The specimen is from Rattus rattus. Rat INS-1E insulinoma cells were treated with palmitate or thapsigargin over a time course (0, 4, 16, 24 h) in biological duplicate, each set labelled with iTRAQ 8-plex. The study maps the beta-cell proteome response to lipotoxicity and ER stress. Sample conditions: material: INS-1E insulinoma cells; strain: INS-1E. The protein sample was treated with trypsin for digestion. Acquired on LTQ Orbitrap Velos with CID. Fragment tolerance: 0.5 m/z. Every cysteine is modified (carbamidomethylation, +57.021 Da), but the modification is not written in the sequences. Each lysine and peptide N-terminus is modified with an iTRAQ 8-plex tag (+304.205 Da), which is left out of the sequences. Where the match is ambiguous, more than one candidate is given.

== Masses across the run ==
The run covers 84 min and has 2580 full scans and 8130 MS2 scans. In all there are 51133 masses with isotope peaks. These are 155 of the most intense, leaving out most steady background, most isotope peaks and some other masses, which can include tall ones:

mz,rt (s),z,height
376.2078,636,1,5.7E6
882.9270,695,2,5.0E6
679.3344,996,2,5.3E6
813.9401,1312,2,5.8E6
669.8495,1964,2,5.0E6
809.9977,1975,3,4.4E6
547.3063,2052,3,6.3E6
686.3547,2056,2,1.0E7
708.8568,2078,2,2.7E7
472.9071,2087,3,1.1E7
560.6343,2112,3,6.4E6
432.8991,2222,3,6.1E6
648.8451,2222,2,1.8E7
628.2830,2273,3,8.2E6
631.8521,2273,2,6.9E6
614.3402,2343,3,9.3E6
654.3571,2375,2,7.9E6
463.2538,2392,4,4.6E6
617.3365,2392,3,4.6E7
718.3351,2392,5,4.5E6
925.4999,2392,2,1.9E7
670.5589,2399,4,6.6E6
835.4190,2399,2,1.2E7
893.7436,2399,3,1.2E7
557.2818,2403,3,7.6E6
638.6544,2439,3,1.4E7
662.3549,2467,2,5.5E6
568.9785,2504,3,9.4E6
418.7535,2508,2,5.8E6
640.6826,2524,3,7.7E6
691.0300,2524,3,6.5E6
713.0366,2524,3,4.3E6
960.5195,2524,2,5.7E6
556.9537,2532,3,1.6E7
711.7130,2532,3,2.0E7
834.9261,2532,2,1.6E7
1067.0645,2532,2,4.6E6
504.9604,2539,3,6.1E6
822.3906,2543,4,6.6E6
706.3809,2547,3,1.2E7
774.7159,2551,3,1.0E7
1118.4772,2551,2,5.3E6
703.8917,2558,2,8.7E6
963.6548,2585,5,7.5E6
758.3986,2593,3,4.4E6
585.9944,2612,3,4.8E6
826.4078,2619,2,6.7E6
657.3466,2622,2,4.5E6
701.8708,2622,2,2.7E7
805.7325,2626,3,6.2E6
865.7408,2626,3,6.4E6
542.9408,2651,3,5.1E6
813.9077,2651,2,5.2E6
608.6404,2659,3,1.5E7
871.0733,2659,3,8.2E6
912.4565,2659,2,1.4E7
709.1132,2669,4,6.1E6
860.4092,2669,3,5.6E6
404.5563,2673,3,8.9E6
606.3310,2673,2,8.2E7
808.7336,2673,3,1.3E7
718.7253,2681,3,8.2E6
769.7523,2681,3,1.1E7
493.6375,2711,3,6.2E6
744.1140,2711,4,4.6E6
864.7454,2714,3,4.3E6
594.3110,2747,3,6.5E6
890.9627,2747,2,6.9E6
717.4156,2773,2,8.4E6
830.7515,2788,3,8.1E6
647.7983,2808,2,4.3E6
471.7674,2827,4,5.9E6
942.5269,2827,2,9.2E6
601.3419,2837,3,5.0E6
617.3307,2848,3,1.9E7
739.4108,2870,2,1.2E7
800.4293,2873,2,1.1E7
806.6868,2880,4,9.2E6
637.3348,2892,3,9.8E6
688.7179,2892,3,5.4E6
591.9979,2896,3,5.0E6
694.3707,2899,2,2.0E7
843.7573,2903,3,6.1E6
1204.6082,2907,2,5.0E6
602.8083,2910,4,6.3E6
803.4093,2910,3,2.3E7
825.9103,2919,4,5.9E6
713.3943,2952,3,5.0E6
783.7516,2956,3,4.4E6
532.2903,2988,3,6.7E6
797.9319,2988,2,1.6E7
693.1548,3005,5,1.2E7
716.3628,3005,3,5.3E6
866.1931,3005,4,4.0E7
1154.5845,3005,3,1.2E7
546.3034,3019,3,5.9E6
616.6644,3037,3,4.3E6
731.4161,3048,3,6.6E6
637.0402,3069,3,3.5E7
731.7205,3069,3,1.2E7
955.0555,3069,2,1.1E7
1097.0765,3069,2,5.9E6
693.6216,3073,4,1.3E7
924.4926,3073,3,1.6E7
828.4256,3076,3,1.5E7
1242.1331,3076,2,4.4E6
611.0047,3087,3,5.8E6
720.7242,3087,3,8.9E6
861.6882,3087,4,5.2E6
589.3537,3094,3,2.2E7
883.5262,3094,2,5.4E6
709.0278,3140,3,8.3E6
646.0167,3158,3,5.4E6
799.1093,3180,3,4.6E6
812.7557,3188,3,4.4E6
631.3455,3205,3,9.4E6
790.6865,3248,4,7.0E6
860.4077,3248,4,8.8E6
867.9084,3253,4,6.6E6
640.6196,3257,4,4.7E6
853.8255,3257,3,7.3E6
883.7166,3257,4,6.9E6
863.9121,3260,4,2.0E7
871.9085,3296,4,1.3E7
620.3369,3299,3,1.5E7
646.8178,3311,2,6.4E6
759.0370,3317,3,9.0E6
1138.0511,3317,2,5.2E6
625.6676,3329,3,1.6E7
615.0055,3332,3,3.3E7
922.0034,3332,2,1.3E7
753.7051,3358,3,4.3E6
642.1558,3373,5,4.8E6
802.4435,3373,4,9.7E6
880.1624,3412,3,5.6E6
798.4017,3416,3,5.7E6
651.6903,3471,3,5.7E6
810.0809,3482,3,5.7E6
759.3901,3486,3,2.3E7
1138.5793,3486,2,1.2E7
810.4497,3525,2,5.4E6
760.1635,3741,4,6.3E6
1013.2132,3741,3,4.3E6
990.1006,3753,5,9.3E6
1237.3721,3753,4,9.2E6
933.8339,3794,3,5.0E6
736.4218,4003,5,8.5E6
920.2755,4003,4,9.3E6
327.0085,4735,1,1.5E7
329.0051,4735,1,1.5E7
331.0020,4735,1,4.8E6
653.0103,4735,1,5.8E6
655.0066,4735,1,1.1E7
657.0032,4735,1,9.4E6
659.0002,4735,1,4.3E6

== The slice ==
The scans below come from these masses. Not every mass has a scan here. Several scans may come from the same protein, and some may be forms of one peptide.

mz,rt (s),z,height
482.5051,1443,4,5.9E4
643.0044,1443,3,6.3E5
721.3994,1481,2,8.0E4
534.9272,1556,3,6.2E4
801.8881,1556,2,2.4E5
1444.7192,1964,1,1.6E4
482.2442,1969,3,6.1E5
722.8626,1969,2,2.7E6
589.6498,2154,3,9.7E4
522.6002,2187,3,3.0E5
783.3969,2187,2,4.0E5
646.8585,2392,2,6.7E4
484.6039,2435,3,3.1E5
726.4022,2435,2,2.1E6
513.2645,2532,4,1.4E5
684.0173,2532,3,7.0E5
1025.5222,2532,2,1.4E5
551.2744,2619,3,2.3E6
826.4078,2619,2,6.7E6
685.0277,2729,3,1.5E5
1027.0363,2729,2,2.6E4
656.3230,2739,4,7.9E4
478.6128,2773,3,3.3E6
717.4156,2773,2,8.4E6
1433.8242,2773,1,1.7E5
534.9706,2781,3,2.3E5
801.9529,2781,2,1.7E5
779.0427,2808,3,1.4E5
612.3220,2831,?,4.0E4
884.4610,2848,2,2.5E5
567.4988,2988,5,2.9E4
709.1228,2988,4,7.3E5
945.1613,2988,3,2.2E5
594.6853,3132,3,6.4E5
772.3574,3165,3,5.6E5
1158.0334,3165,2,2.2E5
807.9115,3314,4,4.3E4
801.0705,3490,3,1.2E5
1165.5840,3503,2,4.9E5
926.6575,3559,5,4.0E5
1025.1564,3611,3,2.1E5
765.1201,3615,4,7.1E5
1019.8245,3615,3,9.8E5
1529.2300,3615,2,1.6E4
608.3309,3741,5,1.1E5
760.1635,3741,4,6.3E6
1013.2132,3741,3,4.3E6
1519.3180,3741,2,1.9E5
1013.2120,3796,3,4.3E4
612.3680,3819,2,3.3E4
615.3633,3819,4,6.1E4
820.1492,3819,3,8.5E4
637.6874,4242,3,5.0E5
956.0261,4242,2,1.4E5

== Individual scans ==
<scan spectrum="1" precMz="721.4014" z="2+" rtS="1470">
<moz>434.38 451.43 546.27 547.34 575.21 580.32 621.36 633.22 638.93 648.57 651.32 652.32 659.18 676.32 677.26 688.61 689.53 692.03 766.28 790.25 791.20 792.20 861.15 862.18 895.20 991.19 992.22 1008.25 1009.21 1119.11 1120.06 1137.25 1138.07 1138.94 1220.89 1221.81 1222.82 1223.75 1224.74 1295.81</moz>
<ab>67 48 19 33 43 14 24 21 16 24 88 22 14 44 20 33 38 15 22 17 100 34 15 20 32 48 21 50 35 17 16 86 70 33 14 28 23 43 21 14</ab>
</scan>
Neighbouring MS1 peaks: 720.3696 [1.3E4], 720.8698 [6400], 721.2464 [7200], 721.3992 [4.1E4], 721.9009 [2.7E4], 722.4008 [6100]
Candidates, best first:
#1 ELEDAEK [65%]
#2 EIEDAEK [30%]
Leucine and isoleucine cannot be told apart here.
From: 26S proteasome non-ATPase regulatory subunit 6 (Psmd6, Q6PCT9, Rattus norvegicus)
Identified fragments under the best match:
| m/z | ion |
|---|---|
| 451.43 | y1 |
| 580.32 | y2 |
| 651.32 | y3 |
| 766.28 | y4 |
| 895.20 | y5 |
| 1008.25 | y6 |
| 434.38 | b1 |
| 547.34 | b2 |
| 676.32 | b3 |
| 791.20 | b4 |
| 862.18 | b5 |
| 991.19 | b6 |
| 633.22 | y3-H2O |
| 652.32 | y3 13C |
| 677.26 | b3 13C |
| 792.20 | b4 13C |
| 992.22 | b6 13C |
| 1009.21 | y6 13C |

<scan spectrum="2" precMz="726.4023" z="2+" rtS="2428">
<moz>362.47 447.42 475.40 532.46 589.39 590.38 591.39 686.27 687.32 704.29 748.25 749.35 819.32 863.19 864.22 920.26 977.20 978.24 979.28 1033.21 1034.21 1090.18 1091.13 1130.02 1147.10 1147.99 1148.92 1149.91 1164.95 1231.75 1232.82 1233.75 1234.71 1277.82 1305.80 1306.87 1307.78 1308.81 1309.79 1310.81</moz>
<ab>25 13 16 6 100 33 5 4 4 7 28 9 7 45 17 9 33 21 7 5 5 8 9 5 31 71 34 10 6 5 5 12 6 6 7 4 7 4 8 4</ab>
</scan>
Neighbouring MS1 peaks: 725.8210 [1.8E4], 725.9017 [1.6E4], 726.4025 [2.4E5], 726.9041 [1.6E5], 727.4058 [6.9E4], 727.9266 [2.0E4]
Candidates, best first:
#1 GLGTDDSTLIR [99%]
From: Annexin A4 (Anxa4, P55260, Rattus norvegicus)
Identified fragments:
| m/z | ion |
|---|---|
| 589.39 | y5 |
| 704.29 | y6 |
| 819.32 | y7 |
| 920.26 | y8 |
| 977.20 | y9 |
| 475.40 | b2 |
| 532.46 | b3 |
| 748.25 | b5 |
| 863.19 | b6 |
| 686.27 | y6-H2O |
| 687.32 | y6-NH3 |
| 1033.21 | b8-H2O |
| 447.42 | a2 |
| 590.38 | y5 13C |
| 749.35 | b5 13C |
| 864.22 | b6 13C |
| 978.24 | y9 13C |

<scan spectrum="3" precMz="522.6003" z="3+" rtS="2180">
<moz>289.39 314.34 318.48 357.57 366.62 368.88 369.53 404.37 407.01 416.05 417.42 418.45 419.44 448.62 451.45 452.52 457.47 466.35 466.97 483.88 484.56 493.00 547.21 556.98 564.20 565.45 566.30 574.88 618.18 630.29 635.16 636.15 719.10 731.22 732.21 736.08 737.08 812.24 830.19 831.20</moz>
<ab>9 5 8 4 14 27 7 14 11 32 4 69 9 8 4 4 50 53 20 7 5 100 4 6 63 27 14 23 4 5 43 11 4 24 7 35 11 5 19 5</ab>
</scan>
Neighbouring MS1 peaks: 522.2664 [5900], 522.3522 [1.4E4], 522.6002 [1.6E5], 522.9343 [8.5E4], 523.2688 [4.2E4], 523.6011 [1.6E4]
Candidates, best first:
#1 LPTDVTACDNR [99%]
From: NudC domain-containing protein 1 (Nudcd1, A0A9K3Y8F7, Rattus norvegicus)
Identified fragments:
| m/z | ion |
|---|---|
| 404.37 | y3 |
| 564.20 | y4 |
| 635.16 | y5 |
| 318.48 | y5^2 |
| 736.08 | y6 |
| 368.88 | y6^2 |
| 418.45 | y7^2 |
| 574.88 | y10^2 |
| 731.22 | b4 |
| 416.05 | b5^2 |
| 466.35 | b6^2 |
| 547.21 | y4-NH3 |
| 618.18 | y5-NH3 |
| 457.47 | b6-H2O^2 |
| 493.00 | b7-H2O^2 |
| 630.29 | b9-H2O^2 |
| 636.15 | y5 13C |
| 732.21 | b4 13C |
| 737.08 | y6 13C |

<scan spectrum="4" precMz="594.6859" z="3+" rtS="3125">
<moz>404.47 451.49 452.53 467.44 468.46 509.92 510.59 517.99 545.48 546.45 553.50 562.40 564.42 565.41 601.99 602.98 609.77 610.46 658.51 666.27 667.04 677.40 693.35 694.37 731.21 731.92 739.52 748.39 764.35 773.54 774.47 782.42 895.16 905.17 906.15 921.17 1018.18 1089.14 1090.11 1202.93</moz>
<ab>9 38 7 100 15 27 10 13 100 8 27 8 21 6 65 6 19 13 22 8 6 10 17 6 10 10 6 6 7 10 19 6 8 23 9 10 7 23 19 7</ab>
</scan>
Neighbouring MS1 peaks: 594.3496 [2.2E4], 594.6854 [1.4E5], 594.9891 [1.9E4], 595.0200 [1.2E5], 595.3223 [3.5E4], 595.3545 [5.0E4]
Candidates, best first:
#1 EVEELNSIIK [80%]
#2 TEMVRPALEK [15%]
More than one peptide fits the precursor and some of the fragments.
Identified fragments under the best match:
| m/z | ion |
|---|---|
| 451.49 | y1 |
| 564.42 | y2 |
| 677.40 | y3 |
| 764.35 | y4 |
| 509.92 | b6^2 |
| 553.50 | b7^2 |
| 609.77 | b8^2 |
| 773.54 | b4-H2O |
| 452.53 | y1 13C |
| 565.41 | y2 13C |

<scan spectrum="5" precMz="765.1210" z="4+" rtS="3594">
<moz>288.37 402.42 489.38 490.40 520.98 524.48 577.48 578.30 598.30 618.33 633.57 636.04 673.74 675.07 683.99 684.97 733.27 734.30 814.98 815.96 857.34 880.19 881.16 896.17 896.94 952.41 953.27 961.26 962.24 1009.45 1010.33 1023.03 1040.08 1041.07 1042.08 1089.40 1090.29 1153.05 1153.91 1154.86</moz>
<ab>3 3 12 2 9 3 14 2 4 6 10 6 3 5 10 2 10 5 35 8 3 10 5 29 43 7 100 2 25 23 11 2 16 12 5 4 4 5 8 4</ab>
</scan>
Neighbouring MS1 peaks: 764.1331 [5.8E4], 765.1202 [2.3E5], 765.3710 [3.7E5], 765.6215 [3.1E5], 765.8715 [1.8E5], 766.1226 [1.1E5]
Candidates, best first:
#1 QITREDFATFDYILCM(ox)DESNLR [99%]
From: Low molecular weight phosphotyrosine protein phosphatase (Acp1, P41498, Rattus norvegicus)
Identified fragments:
| m/z | ion |
|---|---|
| 489.38 | y4 |
| 618.33 | y5 |
| 733.27 | y6 |
| 880.19 | y7 |
| 1040.08 | y8 |
| 520.98 | y8^2 |
| 577.48 | y9^2 |
| 896.94 | y14^2 |
| 524.48 | b6^2 |
| 633.57 | b8^2 |
| 683.99 | b9^2 |
| 814.98 | b11^2 |
| 953.27 | b13^2 |
| 1009.45 | b14^2 |
| 1089.40 | b15^2 |
| 490.40 | y4 13C |
| 734.30 | y6 13C |
| 881.16 | y7 13C |
| 1041.07 | y8 13C |

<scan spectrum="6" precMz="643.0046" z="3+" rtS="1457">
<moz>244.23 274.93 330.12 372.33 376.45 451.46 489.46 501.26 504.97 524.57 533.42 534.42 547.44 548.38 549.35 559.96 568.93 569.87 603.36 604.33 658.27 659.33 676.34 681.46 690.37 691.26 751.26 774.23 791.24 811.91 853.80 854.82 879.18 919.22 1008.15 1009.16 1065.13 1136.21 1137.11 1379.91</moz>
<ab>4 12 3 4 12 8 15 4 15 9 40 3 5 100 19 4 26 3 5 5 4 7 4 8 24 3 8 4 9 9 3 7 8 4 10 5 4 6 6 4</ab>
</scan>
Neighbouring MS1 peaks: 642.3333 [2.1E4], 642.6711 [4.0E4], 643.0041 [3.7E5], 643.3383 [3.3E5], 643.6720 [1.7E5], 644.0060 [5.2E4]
Candidates, best first:
#1 ALDM(ox)QEGADQPK [99%]
From: 6-phosphofructo-2-kinase/fructose-2,6-bisphosphatase 2 (Pfkfb2, Q9JJH5, Rattus norvegicus)
Identified fragments:
| m/z | ion |
|---|---|
| 548.38 | y2 |
| 274.93 | y2^2 |
| 676.34 | y3 |
| 791.24 | y4 |
| 489.46 | b2 |
| 604.33 | b3 |
| 751.26 | b4 |
| 879.18 | b5 |
| 1008.15 | b6 |
| 504.97 | b6^2 |
| 533.42 | b7^2 |
| 568.93 | b8^2 |
| 690.37 | b10^2 |
| 658.27 | y3-H2O |
| 659.33 | y3-NH3 |
| 681.46 | b10-H2O^2 |
| 376.45 | b4^2 or b1 |
| 451.46 | y1 or y6-H2O^2 |
| 524.57 | y7^2 or b7-H2O^2 |
| 549.35 | y2 13C |
| 1009.16 | b6 13C |

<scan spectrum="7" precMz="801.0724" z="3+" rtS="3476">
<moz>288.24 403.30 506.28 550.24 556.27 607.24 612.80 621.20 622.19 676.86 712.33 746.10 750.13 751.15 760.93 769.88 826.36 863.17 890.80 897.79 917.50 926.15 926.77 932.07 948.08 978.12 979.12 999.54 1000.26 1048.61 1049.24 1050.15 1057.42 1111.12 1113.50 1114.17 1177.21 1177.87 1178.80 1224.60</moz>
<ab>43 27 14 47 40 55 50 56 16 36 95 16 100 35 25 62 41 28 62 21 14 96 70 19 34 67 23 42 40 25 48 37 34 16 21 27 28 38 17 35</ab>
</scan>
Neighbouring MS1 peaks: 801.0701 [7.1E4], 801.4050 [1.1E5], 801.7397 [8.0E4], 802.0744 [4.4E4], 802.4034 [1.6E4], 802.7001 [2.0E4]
Candidates, best first:
#1 SNTPPM(ox)YLQADIEAFDIR [99%]
From: N(6)-adenosine-methyltransferase non-catalytic subunit METTL14 (Mettl14, A6HVI9, Rattus norvegicus)
Identified fragments:
| m/z | ion |
|---|---|
| 288.24 | y2 |
| 403.30 | y3 |
| 550.24 | y4 |
| 621.20 | y5 |
| 750.13 | y6 |
| 863.17 | y7 |
| 978.12 | y8 |
| 1049.24 | y9 |
| 897.79 | y15^2 |
| 506.28 | b2 |
| 607.24 | b3 |
| 1224.60 | b8 |
| 676.86 | b9^2 |
| 712.33 | b10^2 |
| 769.88 | b11^2 |
| 826.36 | b12^2 |
| 890.80 | b13^2 |
| 926.15 | b14^2 |
| 1000.26 | b15^2 |
| 1057.42 | b16^2 |
| 1114.17 | b17^2 |
| 760.93 | b11-H2O^2 |
| 917.50 | b14-H2O^2 |
| 1048.61 | b16-H2O^2 |
| 622.19 | y5 13C |
| 751.15 | y6 13C |
| 979.12 | y8 13C |
| 1050.15 | y9 13C |

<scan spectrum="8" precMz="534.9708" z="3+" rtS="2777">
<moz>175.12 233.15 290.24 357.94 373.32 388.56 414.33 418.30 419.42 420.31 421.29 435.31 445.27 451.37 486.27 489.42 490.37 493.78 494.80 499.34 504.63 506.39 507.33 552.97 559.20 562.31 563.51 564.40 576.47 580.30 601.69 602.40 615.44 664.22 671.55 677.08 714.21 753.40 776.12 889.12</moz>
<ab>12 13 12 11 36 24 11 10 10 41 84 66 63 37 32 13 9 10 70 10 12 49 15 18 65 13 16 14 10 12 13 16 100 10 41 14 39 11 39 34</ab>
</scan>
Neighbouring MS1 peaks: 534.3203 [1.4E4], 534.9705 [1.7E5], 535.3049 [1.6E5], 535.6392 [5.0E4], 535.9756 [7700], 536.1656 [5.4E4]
Candidates, best first:
#1 AN(deam)GEVIVEIPTR [85%]
#2 other [15%]
From: Neuroendocrine convertase 1 (Pcsk1, P28840, Rattus norvegicus)
Identified fragments:
| m/z | ion |
|---|---|
| 175.12 | y1 |
| 486.27 | y4 |
| 714.21 | y6 |
| 357.94 | y6^2 |
| 414.33 | y7^2 |
| 677.08 | b4 |
| 776.12 | b5 |
| 889.12 | b6 |
| 445.27 | b6^2 |
| 494.80 | b7^2 |
| 559.20 | b8^2 |
| 664.22 | b10^2 |
| 615.44 | y5 or b9^2 |

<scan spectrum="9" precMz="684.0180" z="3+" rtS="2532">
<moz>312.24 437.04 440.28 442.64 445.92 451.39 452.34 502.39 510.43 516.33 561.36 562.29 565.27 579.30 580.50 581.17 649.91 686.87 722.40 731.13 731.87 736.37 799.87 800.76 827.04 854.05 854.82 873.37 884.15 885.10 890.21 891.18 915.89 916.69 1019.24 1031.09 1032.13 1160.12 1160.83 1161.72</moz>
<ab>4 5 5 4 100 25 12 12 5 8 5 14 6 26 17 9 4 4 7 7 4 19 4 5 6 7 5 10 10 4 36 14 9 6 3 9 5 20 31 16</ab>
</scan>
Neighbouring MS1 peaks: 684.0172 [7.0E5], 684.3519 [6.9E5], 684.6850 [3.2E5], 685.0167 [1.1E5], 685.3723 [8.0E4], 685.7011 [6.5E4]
Candidates, best first:
#1 M(ox)IDM(ox)GFEPDVQK [99%]
From: Probable ATP-dependent RNA helicase DDX23 (Ddx23, A6KC96, Rattus norvegicus)
Identified fragments:
| m/z | ion |
|---|---|
| 451.39 | y1 |
| 579.30 | y2 |
| 890.21 | y5 |
| 445.92 | y5^2 |
| 1019.24 | y6 |
| 510.43 | y6^2 |
| 799.87 | y11^2 |
| 565.27 | b2 |
| 884.15 | b5 |
| 1031.09 | b6 |
| 516.33 | b6^2 |
| 1160.12 | b7 |
| 581.17 | b7^2 |
| 686.87 | b9^2 |
| 736.37 | b10^2 |
| 561.36 | y2-H2O |
| 562.29 | y2-NH3 |
| 873.37 | y5-NH3 |
| 885.10 | b5 13C |
| 891.18 | y5 13C |
| 1032.13 | b6 13C |

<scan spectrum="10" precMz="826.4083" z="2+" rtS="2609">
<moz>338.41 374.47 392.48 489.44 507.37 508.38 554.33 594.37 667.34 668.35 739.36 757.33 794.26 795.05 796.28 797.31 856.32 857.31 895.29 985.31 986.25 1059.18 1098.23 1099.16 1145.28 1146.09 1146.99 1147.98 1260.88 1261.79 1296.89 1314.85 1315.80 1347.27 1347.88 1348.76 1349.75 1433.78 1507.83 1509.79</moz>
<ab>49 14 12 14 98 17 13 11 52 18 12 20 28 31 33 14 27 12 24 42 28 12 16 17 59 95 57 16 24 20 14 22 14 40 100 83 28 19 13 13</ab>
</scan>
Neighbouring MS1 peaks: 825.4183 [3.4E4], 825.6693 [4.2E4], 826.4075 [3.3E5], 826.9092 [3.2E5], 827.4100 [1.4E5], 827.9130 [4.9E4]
Candidates, best first:
#1 SDSYVELSEYR [99%]
From: Nuclear cap-binding protein subunit 2 (Ncbp2, B1WC40, Rattus norvegicus)
Identified fragments:
| m/z | ion |
|---|---|
| 338.41 | y2 |
| 554.33 | y4 |
| 667.34 | y5 |
| 796.28 | y6 |
| 895.29 | y7 |
| 1145.28 | y9 |
| 507.37 | b2 |
| 594.37 | b3 |
| 757.33 | b4 |
| 856.32 | b5 |
| 985.31 | b6 |
| 739.36 | b4-H2O |
| 508.38 | b2 13C |
| 668.35 | y5 13C |
| 797.31 | y6 13C |
| 857.31 | b5 13C |
| 986.25 | b6 13C |

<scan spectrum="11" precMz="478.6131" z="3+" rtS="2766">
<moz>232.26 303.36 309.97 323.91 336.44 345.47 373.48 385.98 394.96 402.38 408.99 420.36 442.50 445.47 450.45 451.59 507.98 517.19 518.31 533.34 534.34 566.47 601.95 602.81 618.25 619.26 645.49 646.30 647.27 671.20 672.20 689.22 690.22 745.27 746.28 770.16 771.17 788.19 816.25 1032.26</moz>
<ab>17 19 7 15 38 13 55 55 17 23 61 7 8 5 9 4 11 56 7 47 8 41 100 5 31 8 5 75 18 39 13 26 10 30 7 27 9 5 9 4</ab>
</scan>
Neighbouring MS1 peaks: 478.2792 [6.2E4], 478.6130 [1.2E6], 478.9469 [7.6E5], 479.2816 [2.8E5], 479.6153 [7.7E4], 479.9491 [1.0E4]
Candidates, best first:
#1 DILVATDVAGR [99%]
From: Probable ATP-dependent RNA helicase DDX23 (Ddx23, A6KC96, Rattus norvegicus)
Identified fragments:
| m/z | ion |
|---|---|
| 232.26 | y2 |
| 303.36 | y3 |
| 402.38 | y4 |
| 517.19 | y5 |
| 309.97 | y6^2 |
| 689.22 | y7 |
| 345.47 | y7^2 |
| 788.19 | y8 |
| 394.96 | y8^2 |
| 420.36 | b1 |
| 533.34 | b2 |
| 646.30 | b3 |
| 323.91 | b3^2 |
| 745.27 | b4 |
| 816.25 | b5 |
| 408.99 | b5^2 |
| 566.47 | b8^2 |
| 601.95 | b9^2 |
| 450.45 | b6-H2O^2 |
| 507.98 | y10^2 or b7-H2O^2 |
| 618.25 | y6 or a3 |
| 518.31 | y5 13C |
| 534.34 | b2 13C |
| 647.27 | b3 13C |
| 690.22 | y7 13C |
| 746.28 | b4 13C |

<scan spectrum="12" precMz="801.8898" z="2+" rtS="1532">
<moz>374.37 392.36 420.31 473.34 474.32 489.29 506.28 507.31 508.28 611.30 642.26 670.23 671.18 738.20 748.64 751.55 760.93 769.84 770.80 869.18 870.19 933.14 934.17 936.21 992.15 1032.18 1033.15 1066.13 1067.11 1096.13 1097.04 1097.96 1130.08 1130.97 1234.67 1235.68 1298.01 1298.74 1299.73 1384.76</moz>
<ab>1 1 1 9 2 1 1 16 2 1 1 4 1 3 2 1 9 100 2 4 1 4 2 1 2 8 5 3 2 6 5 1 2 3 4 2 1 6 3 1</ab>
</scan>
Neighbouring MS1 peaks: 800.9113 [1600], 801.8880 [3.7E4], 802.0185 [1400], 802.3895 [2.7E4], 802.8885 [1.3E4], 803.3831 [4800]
Candidates, best first:
#1 SDYPM(ox)TDGQLR [90%]
From: Ubiquitin domain-containing protein 1 (Ubtd1, Q68FV8, Rattus norvegicus)
Identified fragments:
| m/z | ion |
|---|---|
| 473.34 | y4 |
| 507.31 | b2 |
| 670.23 | b3 |
| 474.32 | y4 13C |
| 508.28 | b2 13C |

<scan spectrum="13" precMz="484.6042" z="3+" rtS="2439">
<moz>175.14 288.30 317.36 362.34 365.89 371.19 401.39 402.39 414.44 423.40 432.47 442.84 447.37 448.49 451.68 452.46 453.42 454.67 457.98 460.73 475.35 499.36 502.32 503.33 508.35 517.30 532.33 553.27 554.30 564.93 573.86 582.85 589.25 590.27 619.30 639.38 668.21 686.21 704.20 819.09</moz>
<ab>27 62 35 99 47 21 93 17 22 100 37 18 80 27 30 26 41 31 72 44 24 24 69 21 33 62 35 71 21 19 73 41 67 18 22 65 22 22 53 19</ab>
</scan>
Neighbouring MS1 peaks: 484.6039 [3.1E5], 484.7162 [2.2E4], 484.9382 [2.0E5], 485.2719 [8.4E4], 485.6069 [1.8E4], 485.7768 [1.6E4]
Same neutral mass as scan 2, in a different charge state and at about the same time. Recurring here: scan 2's b2, b3 and y5.
Candidates, best first:
#1 GLGTDDSTLIR [99%]
From: Annexin A4 (Anxa4, P55260, Rattus norvegicus)
Identified fragments:
| m/z | ion |
|---|---|
| 175.14 | y1 |
| 288.30 | y2 |
| 401.39 | y3 |
| 502.32 | y4 |
| 589.25 | y5 |
| 460.73 | y8^2 |
| 362.34 | b1 |
| 475.35 | b2 |
| 532.33 | b3 |
| 432.47 | b6^2 |
| 582.85 | b9^2 |
| 639.38 | b10^2 |
| 365.89 | b5-H2O^2 |
| 423.40 | b6-H2O^2 |
| 517.30 | b8-H2O^2 |
| 573.86 | b9-H2O^2 |
| 447.37 | a2 |
| 402.39 | y3 13C |
| 503.33 | y4 13C |
| 590.27 | y5 13C |

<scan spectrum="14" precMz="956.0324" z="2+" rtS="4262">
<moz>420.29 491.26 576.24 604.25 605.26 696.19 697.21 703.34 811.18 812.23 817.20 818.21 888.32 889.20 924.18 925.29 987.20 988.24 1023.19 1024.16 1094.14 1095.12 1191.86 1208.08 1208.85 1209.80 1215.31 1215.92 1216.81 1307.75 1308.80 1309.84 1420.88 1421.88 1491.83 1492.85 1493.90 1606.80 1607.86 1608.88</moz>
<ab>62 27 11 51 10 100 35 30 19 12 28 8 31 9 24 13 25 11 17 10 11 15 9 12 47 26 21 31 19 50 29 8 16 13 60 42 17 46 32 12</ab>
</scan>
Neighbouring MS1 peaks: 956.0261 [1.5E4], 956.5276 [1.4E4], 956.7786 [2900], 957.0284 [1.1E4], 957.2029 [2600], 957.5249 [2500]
Candidates, best first:
#1 DALVNAVIDSLSAYR [90%]
From: SEC24 homolog A, COPII coat complex component (Sec24a, D3ZZA8, Rattus norvegicus)
Identified fragments:
| m/z | ion |
|---|---|
| 696.19 | y6 |
| 811.18 | y7 |
| 924.18 | y8 |
| 1023.19 | y9 |
| 1208.85 | y11 |
| 1307.75 | y12 |
| 1420.88 | y13 |
| 1491.83 | y14 |
| 420.29 | b1 |
| 491.26 | b2 |
| 604.25 | b3 |
| 703.34 | b4 |
| 817.20 | b5 |
| 888.32 | b6 |
| 576.24 | a3 |
| 605.26 | b3 13C |
| 697.21 | y6 13C |
| 812.23 | y7 13C |
| 818.21 | b5 13C |
| 889.20 | b6 13C |
| 925.29 | y8 13C |
| 1024.16 | y9 13C |
| 1209.80 | y11 13C |
| 1308.80 | y12 13C |
| 1421.88 | y13 13C |
| 1492.85 | y14 13C |

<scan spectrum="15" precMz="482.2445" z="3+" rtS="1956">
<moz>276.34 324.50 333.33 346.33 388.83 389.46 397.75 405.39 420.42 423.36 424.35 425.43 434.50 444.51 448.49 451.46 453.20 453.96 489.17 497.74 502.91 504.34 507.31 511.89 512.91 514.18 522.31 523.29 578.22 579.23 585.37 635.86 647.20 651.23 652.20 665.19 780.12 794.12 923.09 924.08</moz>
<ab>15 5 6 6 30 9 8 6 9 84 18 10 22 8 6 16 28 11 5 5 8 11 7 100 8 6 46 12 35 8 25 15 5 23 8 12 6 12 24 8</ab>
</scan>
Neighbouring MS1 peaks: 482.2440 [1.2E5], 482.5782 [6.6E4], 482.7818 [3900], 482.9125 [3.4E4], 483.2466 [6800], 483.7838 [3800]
Candidates, best first:
#1 DSASEEVFTR [99%]
From: Ubiquitin-protein ligase E3C (Ube3c, D3ZHB7, Rattus norvegicus)
Identified fragments:
| m/z | ion |
|---|---|
| 423.36 | y3 |
| 522.31 | y4 |
| 651.23 | y5 |
| 780.12 | y6 |
| 434.50 | y7^2 |
| 507.31 | b2 |
| 578.22 | b3 |
| 665.19 | b4 |
| 794.12 | b5 |
| 397.75 | b5^2 |
| 511.89 | b7^2 |
| 585.37 | b8^2 |
| 635.86 | b9^2 |
| 489.17 | b2-H2O |
| 647.20 | b4-H2O |
| 388.83 | b5-H2O^2 |
| 453.20 | b6-H2O^2 |
| 502.91 | b7-H2O^2 |
| 504.34 | y9-H2O^2 or y4-H2O |
| 424.35 | y3 13C |
| 523.29 | y4 13C |
| 579.23 | b3 13C |
| 652.20 | y5 13C |

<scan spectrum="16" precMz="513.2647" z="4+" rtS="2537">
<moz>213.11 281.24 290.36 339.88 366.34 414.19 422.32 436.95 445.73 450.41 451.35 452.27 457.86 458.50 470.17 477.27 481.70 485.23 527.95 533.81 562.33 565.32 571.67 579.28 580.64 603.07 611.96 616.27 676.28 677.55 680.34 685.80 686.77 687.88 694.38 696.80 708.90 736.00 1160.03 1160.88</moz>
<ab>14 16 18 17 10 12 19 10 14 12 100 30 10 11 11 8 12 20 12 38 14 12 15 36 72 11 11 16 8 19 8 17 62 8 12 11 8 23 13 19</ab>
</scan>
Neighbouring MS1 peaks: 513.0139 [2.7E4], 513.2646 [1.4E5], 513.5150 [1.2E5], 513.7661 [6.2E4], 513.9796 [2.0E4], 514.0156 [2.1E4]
Same neutral mass as scan 9, at another charge and at about the same time. Recurring here: that scan's b2, b9^2, y1, y2 and y5^2.
Candidates, best first:
#1 M(ox)IDM(ox)GFEPDVQK [99%]
From: Probable ATP-dependent RNA helicase DDX23 (Ddx23, A6KC96, Rattus norvegicus)
Identified fragments:
| m/z | ion |
|---|---|
| 451.35 | y1 |
| 579.28 | y2 |
| 290.36 | y2^2 |
| 339.88 | y3^2 |
| 445.73 | y5^2 |
| 685.80 | y9^2 |
| 565.32 | b2 |
| 680.34 | b3 |
| 580.64 | b7^2 |
| 686.77 | b9^2 |
| 562.33 | y2-NH3 |

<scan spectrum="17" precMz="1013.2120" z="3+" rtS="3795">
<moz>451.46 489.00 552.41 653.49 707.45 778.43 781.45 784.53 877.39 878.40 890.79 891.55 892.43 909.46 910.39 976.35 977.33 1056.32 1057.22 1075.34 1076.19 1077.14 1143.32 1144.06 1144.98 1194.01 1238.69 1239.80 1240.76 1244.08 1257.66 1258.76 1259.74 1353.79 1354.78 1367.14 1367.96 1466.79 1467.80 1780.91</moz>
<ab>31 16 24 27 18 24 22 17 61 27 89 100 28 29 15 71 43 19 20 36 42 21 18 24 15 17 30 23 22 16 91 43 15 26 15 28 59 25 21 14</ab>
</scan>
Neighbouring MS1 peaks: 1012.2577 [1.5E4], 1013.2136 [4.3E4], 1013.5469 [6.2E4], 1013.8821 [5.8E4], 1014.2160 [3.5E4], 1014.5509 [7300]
Candidates, best first:
#1 DSTVAVVVYDITNVNSFQQTTK [99%]
From: Ras-related protein Rab-6A (Rab6a, Q9WVB1, Rattus norvegicus)
Identified fragments:
| m/z | ion |
|---|---|
| 451.46 | y1 |
| 552.41 | y2 |
| 653.49 | y3 |
| 781.45 | y4 |
| 909.46 | y5 |
| 1257.66 | y8 |
| 707.45 | b4 |
| 778.43 | b5 |
| 877.39 | b6 |
| 976.35 | b7 |
| 489.00 | b7^2 |
| 1075.34 | b8 |
| 1238.69 | b9 |
| 1353.79 | b10 |
| 1466.79 | b11 |
| 784.53 | b12^2 |
| 1780.91 | b14 |
| 890.79 | b14^2 |
| 1244.08 | b20^2 |
| 1056.32 | b17-H2O^2 or y6 |
| 878.40 | b6 13C |
| 910.39 | y5 13C |
| 977.33 | b7 13C |
| 1239.80 | b9 13C |
| 1258.76 | y8 13C |
| 1354.78 | b10 13C |
| 1467.80 | b11 13C |

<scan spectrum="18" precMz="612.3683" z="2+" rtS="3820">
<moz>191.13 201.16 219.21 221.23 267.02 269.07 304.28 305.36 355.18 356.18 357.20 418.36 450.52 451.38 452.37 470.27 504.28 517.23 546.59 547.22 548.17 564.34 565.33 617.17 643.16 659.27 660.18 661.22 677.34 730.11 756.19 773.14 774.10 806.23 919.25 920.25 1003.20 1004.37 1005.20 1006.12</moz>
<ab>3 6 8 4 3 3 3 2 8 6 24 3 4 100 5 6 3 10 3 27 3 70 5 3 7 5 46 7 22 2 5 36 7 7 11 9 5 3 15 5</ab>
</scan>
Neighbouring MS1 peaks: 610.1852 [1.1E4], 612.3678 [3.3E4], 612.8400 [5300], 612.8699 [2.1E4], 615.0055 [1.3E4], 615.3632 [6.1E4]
Candidates, best first:
#1 IELLFER [98%]
From: Uncharacterized protein (AABR07070816.3, A0ABK0LYQ1, Rattus norvegicus)
Identified fragments:
| m/z | ion |
|---|---|
| 451.38 | y3 |
| 564.34 | y4 |
| 677.34 | y5 |
| 806.23 | y6 |
| 547.22 | b2 |
| 660.18 | b3 |
| 773.14 | b4 |
| 659.27 | y5-H2O |
| 452.37 | y3 13C |
| 548.17 | b2 13C |
| 565.33 | y4 13C |
| 661.22 | b3 13C |
| 774.10 | b4 13C |

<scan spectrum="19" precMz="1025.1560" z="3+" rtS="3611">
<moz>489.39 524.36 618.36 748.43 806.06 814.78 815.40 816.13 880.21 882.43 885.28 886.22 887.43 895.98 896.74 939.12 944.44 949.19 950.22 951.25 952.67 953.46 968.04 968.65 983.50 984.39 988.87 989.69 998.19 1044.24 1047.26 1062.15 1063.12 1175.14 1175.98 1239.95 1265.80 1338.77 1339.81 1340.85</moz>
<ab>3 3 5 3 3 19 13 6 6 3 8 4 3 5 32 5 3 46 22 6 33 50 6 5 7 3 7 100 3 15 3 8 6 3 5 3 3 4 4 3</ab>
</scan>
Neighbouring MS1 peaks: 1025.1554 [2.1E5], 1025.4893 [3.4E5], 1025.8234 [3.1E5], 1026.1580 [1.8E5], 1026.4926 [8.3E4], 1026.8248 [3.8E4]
Candidates, best first:
#1 QITREDFATFDYILCM(diox)DESNLR [35%]
#2 other [65%]
From: Low molecular weight phosphotyrosine protein phosphatase (Acp1, P41498, Rattus norvegicus), if the peptide is right
Identified fragments:
| m/z | ion |
|---|---|
| 489.39 | y4 |
| 618.36 | y5 |
| 524.36 | b6^2 |
| 1265.80 | b8 |
| 814.78 | b11^2 |
| 896.74 | b12^2 |
| 953.46 | b13^2 |
| 1338.77 | a9 |

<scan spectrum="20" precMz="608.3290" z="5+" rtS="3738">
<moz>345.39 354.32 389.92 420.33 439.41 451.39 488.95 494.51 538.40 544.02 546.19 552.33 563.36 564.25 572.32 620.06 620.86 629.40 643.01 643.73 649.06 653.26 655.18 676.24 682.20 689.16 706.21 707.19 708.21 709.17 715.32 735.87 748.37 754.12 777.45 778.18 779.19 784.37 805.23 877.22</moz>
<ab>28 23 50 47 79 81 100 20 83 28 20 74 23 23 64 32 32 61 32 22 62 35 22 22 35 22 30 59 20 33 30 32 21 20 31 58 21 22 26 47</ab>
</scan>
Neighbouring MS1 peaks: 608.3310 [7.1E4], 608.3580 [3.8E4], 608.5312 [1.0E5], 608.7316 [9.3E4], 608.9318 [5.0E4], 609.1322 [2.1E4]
The same neutral mass as scan 17, in a different charge state. Recurring here: that scan's b4, b5, b6, b12^2, y1, y2 and y3.
Candidates, best first:
#1 DSTVAVVVYDITNVNSFQQTTK [90%]
From: Ras-related protein Rab-6A (Rab6a, Q9WVB1, Rattus norvegicus)
Identified fragments:
| m/z | ion |
|---|---|
| 451.39 | y1 |
| 552.33 | y2 |
| 653.26 | y3 |
| 629.40 | y8^2 |
| 707.19 | b4 |
| 778.18 | b5 |
| 877.22 | b6 |
| 784.37 | b12^2 |
| 689.16 | b4-H2O |
| 708.21 | b4 13C |
| 779.19 | b5 13C |

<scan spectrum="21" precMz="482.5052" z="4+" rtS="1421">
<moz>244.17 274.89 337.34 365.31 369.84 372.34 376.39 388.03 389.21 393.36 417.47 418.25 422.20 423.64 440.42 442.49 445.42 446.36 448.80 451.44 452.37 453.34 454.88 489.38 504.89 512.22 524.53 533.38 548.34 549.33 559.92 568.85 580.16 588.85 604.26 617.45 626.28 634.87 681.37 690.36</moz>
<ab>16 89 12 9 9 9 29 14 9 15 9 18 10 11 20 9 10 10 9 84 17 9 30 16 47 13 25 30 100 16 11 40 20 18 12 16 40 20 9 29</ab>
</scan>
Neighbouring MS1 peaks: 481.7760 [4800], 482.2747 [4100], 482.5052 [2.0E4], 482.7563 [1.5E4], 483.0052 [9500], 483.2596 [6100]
Same neutral mass as scan 6, at another charge. The peaks in common include that scan's b2, b6^2, b7^2, b8^2, b10^2, y2 and y2^2.
Candidates, best first:
#1 ALDM(ox)QEGADQPK [99%]
From: 6-phosphofructo-2-kinase/fructose-2,6-bisphosphatase 2 (Pfkfb2, Q9JJH5, Rattus norvegicus)
Identified fragments:
| m/z | ion |
|---|---|
| 451.44 | y1 |
| 548.34 | y2 |
| 274.89 | y2^2 |
| 588.85 | y8^2 |
| 376.39 | b1 |
| 489.38 | b2 |
| 504.89 | b6^2 |
| 533.38 | b7^2 |
| 568.85 | b8^2 |
| 626.28 | b9^2 |
| 690.36 | b10^2 |
| 452.37 | y1 13C |
| 549.33 | y2 13C |

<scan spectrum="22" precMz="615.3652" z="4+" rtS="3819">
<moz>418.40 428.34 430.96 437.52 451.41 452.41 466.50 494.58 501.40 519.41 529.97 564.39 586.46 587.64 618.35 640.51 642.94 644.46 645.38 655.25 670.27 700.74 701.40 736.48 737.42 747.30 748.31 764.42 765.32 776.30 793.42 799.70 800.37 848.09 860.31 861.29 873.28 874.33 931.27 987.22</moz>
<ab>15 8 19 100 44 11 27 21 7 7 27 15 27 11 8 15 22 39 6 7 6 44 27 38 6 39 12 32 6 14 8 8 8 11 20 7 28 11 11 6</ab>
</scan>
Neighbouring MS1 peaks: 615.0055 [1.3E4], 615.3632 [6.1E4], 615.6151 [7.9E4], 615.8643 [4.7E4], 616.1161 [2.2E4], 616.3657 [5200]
Candidates, best first:
#1 LTVELAQDLLANPPDLK [99%]
From: Zinc finger, SWIM-type containing 8 (Zswim8, A0A8I6B124, Rattus norvegicus)
Identified fragments:
| m/z | ion |
|---|---|
| 451.41 | y1 |
| 564.39 | y2 |
| 776.30 | y4 |
| 873.28 | y5 |
| 437.52 | y5^2 |
| 586.46 | y8^2 |
| 642.94 | y9^2 |
| 764.42 | y11^2 |
| 799.70 | y12^2 |
| 519.41 | b2 |
| 618.35 | b3 |
| 747.30 | b4 |
| 860.31 | b5 |
| 931.27 | b6 |
| 644.46 | b9^2 |
| 701.40 | b10^2 |
| 736.48 | b11^2 |
| 793.42 | b12^2 |
| 452.41 | y1 13C |
| 748.31 | b4 13C |
| 861.29 | b5 13C |
| 874.33 | y5 13C |

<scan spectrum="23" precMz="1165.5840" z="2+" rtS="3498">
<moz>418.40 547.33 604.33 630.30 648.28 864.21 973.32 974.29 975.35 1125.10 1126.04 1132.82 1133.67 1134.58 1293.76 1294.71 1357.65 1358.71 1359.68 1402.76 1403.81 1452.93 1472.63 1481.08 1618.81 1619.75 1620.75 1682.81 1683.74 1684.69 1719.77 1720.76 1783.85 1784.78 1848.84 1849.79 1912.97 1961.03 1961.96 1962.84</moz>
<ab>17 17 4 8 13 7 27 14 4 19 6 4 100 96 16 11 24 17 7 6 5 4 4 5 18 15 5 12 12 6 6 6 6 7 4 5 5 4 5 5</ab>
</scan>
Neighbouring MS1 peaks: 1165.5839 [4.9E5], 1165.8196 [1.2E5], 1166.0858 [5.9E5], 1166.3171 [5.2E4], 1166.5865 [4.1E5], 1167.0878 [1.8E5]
Candidates, best first:
#1 LETPLDNSVEFM(ox)QIW(diox)R [35%]
#2 other [65%]
From: Secretagogin (Scgn, Q6R556, Rattus norvegicus), if the peptide is right
Identified fragments:
| m/z | ion |
|---|---|
| 1357.65 | y10 |
| 1472.63 | y11 |
| 1682.81 | y13 |
| 1783.85 | y14 |
| 1912.97 | y15 |
| 418.40 | b1 |
| 547.33 | b2 |
| 648.28 | b3 |
| 1402.76 | b10 |
| 630.30 | b3-H2O |
| 1358.71 | y10 13C |
| 1403.81 | b10 13C |
| 1683.74 | y13 13C |
| 1784.78 | y14 13C |

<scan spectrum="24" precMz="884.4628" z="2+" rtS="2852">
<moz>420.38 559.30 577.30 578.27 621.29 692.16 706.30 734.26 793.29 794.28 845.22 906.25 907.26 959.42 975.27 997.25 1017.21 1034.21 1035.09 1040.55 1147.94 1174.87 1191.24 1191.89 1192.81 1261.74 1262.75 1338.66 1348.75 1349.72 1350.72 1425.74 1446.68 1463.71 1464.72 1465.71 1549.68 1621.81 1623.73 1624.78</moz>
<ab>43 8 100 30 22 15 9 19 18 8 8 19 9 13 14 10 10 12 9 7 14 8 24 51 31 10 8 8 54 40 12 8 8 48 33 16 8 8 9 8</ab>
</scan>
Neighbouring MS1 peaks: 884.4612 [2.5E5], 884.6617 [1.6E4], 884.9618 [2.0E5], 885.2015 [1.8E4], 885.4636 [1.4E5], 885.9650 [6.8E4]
Candidates, best first:
#1 DSNLQLTDFSPAR [99%]
From: Actin maturation protease (Actmap, A0A0G2JWN4, Rattus norvegicus)
Identified fragments:
| m/z | ion |
|---|---|
| 577.30 | y5 |
| 692.16 | y6 |
| 793.29 | y7 |
| 906.25 | y8 |
| 1034.21 | y9 |
| 1261.74 | y11 |
| 1348.75 | y12 |
| 420.38 | b1 |
| 621.29 | b3 |
| 734.26 | b4 |
| 975.27 | b6 |
| 1338.66 | b9 |
| 1425.74 | b10 |
| 559.30 | y5-H2O |
| 845.22 | b5-NH3 |
| 706.30 | a4 |
| 578.27 | y5 13C |
| 794.28 | y7 13C |
| 907.26 | y8 13C |
| 1035.09 | y9 13C |
| 1262.75 | y11 13C |
| 1349.72 | y12 13C |

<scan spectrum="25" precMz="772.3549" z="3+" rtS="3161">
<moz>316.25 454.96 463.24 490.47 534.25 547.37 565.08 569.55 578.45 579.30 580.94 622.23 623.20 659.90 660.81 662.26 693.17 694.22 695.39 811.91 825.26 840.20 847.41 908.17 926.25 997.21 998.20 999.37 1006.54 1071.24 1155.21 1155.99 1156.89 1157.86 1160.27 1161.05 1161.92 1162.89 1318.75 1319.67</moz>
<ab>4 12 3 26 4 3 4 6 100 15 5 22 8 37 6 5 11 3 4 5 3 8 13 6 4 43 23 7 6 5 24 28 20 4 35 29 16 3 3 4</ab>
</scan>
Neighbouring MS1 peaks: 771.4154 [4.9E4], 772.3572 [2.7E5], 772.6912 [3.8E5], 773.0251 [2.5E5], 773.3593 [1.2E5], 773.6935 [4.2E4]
Candidates, best first:
#1 EIDYTAYPW(diox)FAGNM(ox)ER [85%]
#2 other [15%]
From: Vav guanine nucleotide exchange factor 2 (Vav2, A0ABK0LN59, Rattus norvegicus)
Identified fragments:
| m/z | ion |
|---|---|
| 565.08 | y4 |
| 622.23 | y5 |
| 693.17 | y6 |
| 840.20 | y7 |
| 1155.21 | y9 |
| 578.45 | y9^2 |
| 659.90 | y10^2 |
| 695.39 | y11^2 |
| 547.37 | b2 |
| 662.26 | b3 |
| 825.26 | b4 |
| 926.25 | b5 |
| 1160.27 | b7 |
| 811.91 | b10^2 |
| 847.41 | b11^2 |
| 1006.54 | b14^2 |
| 997.21 | b6 or b14-H2O^2 |
| 623.20 | y5 13C |
| 694.22 | y6 13C |

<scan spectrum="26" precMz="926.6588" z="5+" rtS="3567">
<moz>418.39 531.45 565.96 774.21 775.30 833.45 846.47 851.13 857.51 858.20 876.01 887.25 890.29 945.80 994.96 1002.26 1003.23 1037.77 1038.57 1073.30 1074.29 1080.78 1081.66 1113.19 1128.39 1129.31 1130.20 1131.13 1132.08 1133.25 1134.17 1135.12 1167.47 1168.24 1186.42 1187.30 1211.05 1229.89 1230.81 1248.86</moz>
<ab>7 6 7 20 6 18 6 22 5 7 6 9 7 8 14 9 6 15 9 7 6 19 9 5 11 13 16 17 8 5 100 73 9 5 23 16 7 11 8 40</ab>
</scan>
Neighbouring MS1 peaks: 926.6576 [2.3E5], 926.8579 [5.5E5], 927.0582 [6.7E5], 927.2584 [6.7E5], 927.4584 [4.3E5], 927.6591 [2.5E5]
Candidates, best first:
#1 ILNEIDAGVCEEM(ox)TYSEIEQRYPEEFALRDQEK [90%]
From: 6-phosphofructo-2-kinase/fructose-2,6-bisphosphatase 2 (Pfkfb2, Q9JJH5, Rattus norvegicus)
Identified fragments:
| m/z | ion |
|---|---|
| 833.45 | y11^2 |
| 945.80 | y20^3 |
| 994.96 | y21^3 |
| 1037.77 | y22^3 |
| 1080.78 | y23^3 |
| 1134.17 | y24^3 |
| 774.21 | b4 |
| 887.25 | b5 |
| 1002.26 | b6 |
| 1130.20 | b8 |
| 775.30 | b4 13C |
| 1003.23 | b6 13C |

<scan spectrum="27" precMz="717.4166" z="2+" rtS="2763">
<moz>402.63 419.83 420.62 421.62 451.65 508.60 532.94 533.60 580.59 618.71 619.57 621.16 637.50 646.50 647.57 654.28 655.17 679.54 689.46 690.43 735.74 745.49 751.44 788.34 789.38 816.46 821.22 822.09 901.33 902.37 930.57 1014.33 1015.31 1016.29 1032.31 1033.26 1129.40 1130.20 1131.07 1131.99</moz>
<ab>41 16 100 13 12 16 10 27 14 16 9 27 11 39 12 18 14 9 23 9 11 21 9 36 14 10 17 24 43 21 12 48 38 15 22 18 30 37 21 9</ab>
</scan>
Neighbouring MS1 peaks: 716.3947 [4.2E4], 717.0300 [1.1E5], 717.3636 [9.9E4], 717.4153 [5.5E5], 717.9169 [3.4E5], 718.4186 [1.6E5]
Same neutral mass as scan 11, in a different charge state and at about the same time. Shared peaks include that scan's b2, b3, b4, b5, y7 and y8.
Candidates, best first:
#1 DILVATDVAGR [99%]
From: Probable ATP-dependent RNA helicase DDX23 (Ddx23, A6KC96, Rattus norvegicus)
Identified fragments:
| m/z | ion |
|---|---|
| 689.46 | y7 |
| 788.34 | y8 |
| 901.33 | y9 |
| 451.65 | y9^2 |
| 1014.33 | y10 |
| 533.60 | b2 |
| 646.50 | b3 |
| 745.49 | b4 |
| 816.46 | b5 |
| 647.57 | b3 13C |
| 690.43 | y7 13C |
| 789.38 | y8 13C |
| 902.37 | y9 13C |
| 1015.31 | y10 13C |

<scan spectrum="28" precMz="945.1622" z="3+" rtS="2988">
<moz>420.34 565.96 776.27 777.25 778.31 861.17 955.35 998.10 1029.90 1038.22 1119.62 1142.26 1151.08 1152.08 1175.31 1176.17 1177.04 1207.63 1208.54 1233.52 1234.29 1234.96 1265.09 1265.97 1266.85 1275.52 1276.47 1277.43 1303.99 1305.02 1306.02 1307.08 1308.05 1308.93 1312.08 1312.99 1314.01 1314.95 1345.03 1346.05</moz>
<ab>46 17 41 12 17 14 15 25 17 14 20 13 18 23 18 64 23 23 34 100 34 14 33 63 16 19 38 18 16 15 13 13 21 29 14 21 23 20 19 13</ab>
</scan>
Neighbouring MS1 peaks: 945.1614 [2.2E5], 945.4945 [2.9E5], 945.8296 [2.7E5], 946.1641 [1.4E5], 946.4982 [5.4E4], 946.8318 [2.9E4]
Candidates, best first:
#1 DLGADYVLTEEELRM(ox)PETK [90%]
From: Enoyl-[acyl-carrier-protein] reductase, mitochondrial (Mecr, Q9Z311, Rattus norvegicus)
Identified fragments:
| m/z | ion |
|---|---|
| 778.31 | y4 |
| 1029.90 | y14^2 |
| 1151.08 | y17^2 |
| 1207.63 | y18^2 |
| 420.34 | b1 |
| 776.27 | b5 |
| 955.35 | b14^2 |
| 777.25 | b5 13C |

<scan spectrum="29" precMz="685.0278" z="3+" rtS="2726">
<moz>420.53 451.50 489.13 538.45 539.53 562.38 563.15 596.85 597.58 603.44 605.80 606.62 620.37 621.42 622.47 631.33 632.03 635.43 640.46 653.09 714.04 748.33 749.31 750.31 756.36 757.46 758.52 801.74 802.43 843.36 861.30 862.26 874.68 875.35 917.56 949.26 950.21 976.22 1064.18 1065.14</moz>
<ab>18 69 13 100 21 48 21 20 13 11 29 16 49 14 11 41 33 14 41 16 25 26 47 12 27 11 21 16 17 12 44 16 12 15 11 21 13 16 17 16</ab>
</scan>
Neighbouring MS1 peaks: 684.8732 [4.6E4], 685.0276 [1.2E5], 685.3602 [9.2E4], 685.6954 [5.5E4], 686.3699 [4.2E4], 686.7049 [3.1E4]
Candidates, best first:
#1 SDQLLDM(ox)SSAFSK [99%]
From: Vesicle-associated membrane protein 5 (Vamp5, Q9Z2J5, Rattus norvegicus)
Identified fragments:
| m/z | ion |
|---|---|
| 451.50 | y1 |
| 538.45 | y2 |
| 756.36 | y4 |
| 843.36 | y5 |
| 635.43 | b3 |
| 748.33 | b4 |
| 861.30 | b5 |
| 562.38 | b7^2 |
| 605.80 | b8^2 |
| 758.52 | b11^2 |
| 801.74 | b12^2 |
| 640.46 | b9-H2O^2 |
| 749.31 | b11-H2O^2 |
| 489.13 | b2-H2O or b6^2 |
| 596.85 | y8^2 or b8-H2O^2 |
| 757.46 | y4 13C |
| 862.26 | b5 13C |

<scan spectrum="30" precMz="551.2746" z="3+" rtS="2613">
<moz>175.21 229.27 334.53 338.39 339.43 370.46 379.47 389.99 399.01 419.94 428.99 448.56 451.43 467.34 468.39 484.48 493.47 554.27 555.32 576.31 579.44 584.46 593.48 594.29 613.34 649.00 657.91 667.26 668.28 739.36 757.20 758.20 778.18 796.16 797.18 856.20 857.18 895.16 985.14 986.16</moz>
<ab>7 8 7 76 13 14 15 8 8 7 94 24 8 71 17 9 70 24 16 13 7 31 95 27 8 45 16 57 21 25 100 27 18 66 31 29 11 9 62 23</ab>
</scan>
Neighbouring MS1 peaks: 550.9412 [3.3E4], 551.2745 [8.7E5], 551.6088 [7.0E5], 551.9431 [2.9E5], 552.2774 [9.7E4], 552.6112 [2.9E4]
The same neutral mass as scan 10, at another charge and at about the same time. Shared peaks include that scan's b4, b5, y2, y4, y5, y6 and y7.
Candidates, best first:
#1 SDSYVELSEYR [99%]
From: Nuclear cap-binding protein subunit 2 (Ncbp2, B1WC40, Rattus norvegicus)
Identified fragments:
| m/z | ion |
|---|---|
| 175.21 | y1 |
| 338.39 | y2 |
| 467.34 | y3 |
| 554.27 | y4 |
| 667.26 | y5 |
| 334.53 | y5^2 |
| 796.16 | y6 |
| 399.01 | y6^2 |
| 895.16 | y7 |
| 448.56 | y7^2 |
| 757.20 | b4 |
| 856.20 | b5 |
| 428.99 | b5^2 |
| 493.47 | b6^2 |
| 593.48 | b8^2 |
| 657.91 | b9^2 |
| 576.31 | b3-H2O |
| 419.94 | b5-H2O^2 |
| 584.46 | b8-H2O^2 |
| 649.00 | b9-H2O^2 |
| 739.36 | b10^2 or b4-H2O |
| 468.39 | y3 13C |
| 668.28 | y5 13C |
| 758.20 | b4 13C |
| 797.18 | y6 13C |
| 857.18 | b5 13C |

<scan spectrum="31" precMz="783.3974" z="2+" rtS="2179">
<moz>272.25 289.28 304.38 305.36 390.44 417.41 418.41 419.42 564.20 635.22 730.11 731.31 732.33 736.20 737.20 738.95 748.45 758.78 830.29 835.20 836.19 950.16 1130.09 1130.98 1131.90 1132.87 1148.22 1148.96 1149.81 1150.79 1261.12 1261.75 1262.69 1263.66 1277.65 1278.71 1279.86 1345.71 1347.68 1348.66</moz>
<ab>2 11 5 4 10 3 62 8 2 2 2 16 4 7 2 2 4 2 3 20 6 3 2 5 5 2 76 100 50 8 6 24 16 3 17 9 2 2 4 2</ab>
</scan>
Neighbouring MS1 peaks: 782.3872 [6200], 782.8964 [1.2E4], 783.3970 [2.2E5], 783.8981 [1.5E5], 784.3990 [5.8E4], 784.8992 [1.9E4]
Same neutral mass as scan 3, in a different charge state and at about the same time. Recurring here: scan 3's b4, y4, y5 and y6.
Candidates, best first:
#1 LPTDVTACDNR [99%]
From: NudC domain-containing protein 1 (Nudcd1, A0A9K3Y8F7, Rattus norvegicus)
Identified fragments:
| m/z | ion |
|---|---|
| 289.28 | y2 |
| 564.20 | y4 |
| 635.22 | y5 |
| 736.20 | y6 |
| 835.20 | y7 |
| 950.16 | y8 |
| 1148.22 | y10 |
| 731.31 | b4 |
| 830.29 | b5 |
| 1277.65 | b9 |
| 390.44 | a1 |
| 418.41 | b1 or y7^2 |
| 732.33 | b4 13C |
| 737.20 | y6 13C |
| 836.19 | y7 13C |
| 1278.71 | b9 13C |

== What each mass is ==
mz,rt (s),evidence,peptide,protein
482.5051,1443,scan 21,ALDM(ox)QEGADQPK,Pfkfb2
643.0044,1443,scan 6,ALDM(ox)QEGADQPK,Pfkfb2
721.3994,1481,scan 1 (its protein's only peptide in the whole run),ELEDAEK (I or L uncertain),Psmd6 (rests on one peptide)
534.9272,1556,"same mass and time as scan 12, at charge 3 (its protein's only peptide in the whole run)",SDYPM(ox)TDGQLR,Ubtd1 (rests on one peptide)
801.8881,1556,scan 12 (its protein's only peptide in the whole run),SDYPM(ox)TDGQLR,Ubtd1 (rests on one peptide)
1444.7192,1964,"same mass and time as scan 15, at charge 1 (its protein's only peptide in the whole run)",DSASEEVFTR,Ube3c (rests on one peptide)
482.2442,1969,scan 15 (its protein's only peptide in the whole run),DSASEEVFTR,Ube3c (rests on one peptide)
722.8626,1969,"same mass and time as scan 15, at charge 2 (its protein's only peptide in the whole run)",DSASEEVFTR,Ube3c (rests on one peptide)
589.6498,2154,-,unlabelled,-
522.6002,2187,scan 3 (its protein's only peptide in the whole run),LPTDVTACDNR,Nudcd1 (rests on one peptide)
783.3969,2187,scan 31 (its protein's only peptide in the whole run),LPTDVTACDNR,Nudcd1 (rests on one peptide)
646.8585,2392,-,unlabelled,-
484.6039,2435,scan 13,GLGTDDSTLIR,Anxa4
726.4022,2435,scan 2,GLGTDDSTLIR,Anxa4
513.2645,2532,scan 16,M(ox)IDM(ox)GFEPDVQK,Ddx23
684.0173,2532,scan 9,M(ox)IDM(ox)GFEPDVQK,Ddx23
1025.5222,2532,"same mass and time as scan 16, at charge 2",M(ox)IDM(ox)GFEPDVQK,Ddx23
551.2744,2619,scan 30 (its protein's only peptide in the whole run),SDSYVELSEYR,Ncbp2 (rests on one peptide)
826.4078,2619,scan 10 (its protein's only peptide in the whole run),SDSYVELSEYR,Ncbp2 (rests on one peptide)
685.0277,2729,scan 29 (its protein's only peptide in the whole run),SDQLLDM(ox)SSAFSK,Vamp5 (rests on one peptide)
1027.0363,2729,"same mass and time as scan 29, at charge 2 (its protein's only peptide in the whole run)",SDQLLDM(ox)SSAFSK,Vamp5 (rests on one peptide)
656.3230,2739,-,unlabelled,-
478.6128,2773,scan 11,DILVATDVAGR,Ddx23
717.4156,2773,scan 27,DILVATDVAGR,Ddx23
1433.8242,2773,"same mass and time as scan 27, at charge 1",DILVATDVAGR,Ddx23
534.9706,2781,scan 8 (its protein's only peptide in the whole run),AN(deam)GEVIVEIPTR,Pcsk1 (rests on one peptide)
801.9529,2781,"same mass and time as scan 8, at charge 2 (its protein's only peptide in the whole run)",AN(deam)GEVIVEIPTR,Pcsk1 (rests on one peptide)
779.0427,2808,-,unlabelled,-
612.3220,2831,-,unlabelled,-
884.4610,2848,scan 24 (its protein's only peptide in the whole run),DSNLQLTDFSPAR,Actmap (rests on one peptide)
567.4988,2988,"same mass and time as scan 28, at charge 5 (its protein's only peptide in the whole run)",DLGADYVLTEEELRM(ox)PETK,Mecr (rests on one peptide)
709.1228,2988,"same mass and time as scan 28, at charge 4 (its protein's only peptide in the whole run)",DLGADYVLTEEELRM(ox)PETK,Mecr (rests on one peptide)
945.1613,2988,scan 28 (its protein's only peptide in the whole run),DLGADYVLTEEELRM(ox)PETK,Mecr (rests on one peptide)
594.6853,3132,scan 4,EVEELNSIIK (uncertain),-
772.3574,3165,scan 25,EIDYTAYPW(diox)FAGNM(ox)ER,Vav2
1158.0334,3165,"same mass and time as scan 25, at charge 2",EIDYTAYPW(diox)FAGNM(ox)ER,Vav2
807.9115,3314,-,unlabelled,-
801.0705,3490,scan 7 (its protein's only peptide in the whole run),SNTPPM(ox)YLQADIEAFDIR,Mettl14 (rests on one peptide)
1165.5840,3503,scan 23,LETPLDNSVEFM(ox)QIW(diox)R (only a guess),"Scgn, if the peptide is right"
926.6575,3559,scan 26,ILNEIDAGVCEEM(ox)TYSEIEQRYPEEFALRDQEK,Pfkfb2
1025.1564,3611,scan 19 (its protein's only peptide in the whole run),QITREDFATFDYILCM(diox)DESNLR (only a guess),"Acp1, if the peptide is right (rests on one peptide)"
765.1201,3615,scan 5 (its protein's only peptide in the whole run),QITREDFATFDYILCM(ox)DESNLR,Acp1 (rests on one peptide)
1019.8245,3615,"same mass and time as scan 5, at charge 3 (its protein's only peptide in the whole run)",QITREDFATFDYILCM(ox)DESNLR,Acp1 (rests on one peptide)
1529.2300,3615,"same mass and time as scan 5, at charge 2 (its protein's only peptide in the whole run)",QITREDFATFDYILCM(ox)DESNLR,Acp1 (rests on one peptide)
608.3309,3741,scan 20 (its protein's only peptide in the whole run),DSTVAVVVYDITNVNSFQQTTK,Rab6a (rests on one peptide)
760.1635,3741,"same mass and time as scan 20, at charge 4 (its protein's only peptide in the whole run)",DSTVAVVVYDITNVNSFQQTTK,Rab6a (rests on one peptide)
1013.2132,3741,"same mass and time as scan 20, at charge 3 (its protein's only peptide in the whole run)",DSTVAVVVYDITNVNSFQQTTK,Rab6a (rests on one peptide)
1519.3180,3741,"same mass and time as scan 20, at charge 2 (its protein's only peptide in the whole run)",DSTVAVVVYDITNVNSFQQTTK,Rab6a (rests on one peptide)
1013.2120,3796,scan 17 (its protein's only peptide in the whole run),DSTVAVVVYDITNVNSFQQTTK,Rab6a (rests on one peptide)
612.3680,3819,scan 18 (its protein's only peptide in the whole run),IELLFER,Uncharacterized protein (A0ABK0LYQ1) (rests on one peptide)
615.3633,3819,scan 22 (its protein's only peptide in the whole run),LTVELAQDLLANPPDLK,Zswim8 (rests on one peptide)
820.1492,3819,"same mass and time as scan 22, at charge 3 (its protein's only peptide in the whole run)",LTVELAQDLLANPPDLK,Zswim8 (rests on one peptide)
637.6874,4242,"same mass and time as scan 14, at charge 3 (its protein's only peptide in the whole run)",DALVNAVIDSLSAYR,Sec24a (rests on one peptide)
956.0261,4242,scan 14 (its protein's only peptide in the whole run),DALVNAVIDSLSAYR,Sec24a (rests on one peptide)

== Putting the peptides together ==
- Scans 6, 21 and 26: 2 peptides of 6-phosphofructo-2-kinase/fructose-2,6-bisphosphatase 2 (Pfkfb2, Q9JJH5, Rattus norvegicus). These scans cover residues 326-358 and 500-511 of its 557 residues.
- Scans 9, 11, 16 and 27: 2 peptides of Probable ATP-dependent RNA helicase DDX23 (Ddx23, A6KC96, Rattus norvegicus). These scans cover residues 553-564 and 715-725 of its 819 residues.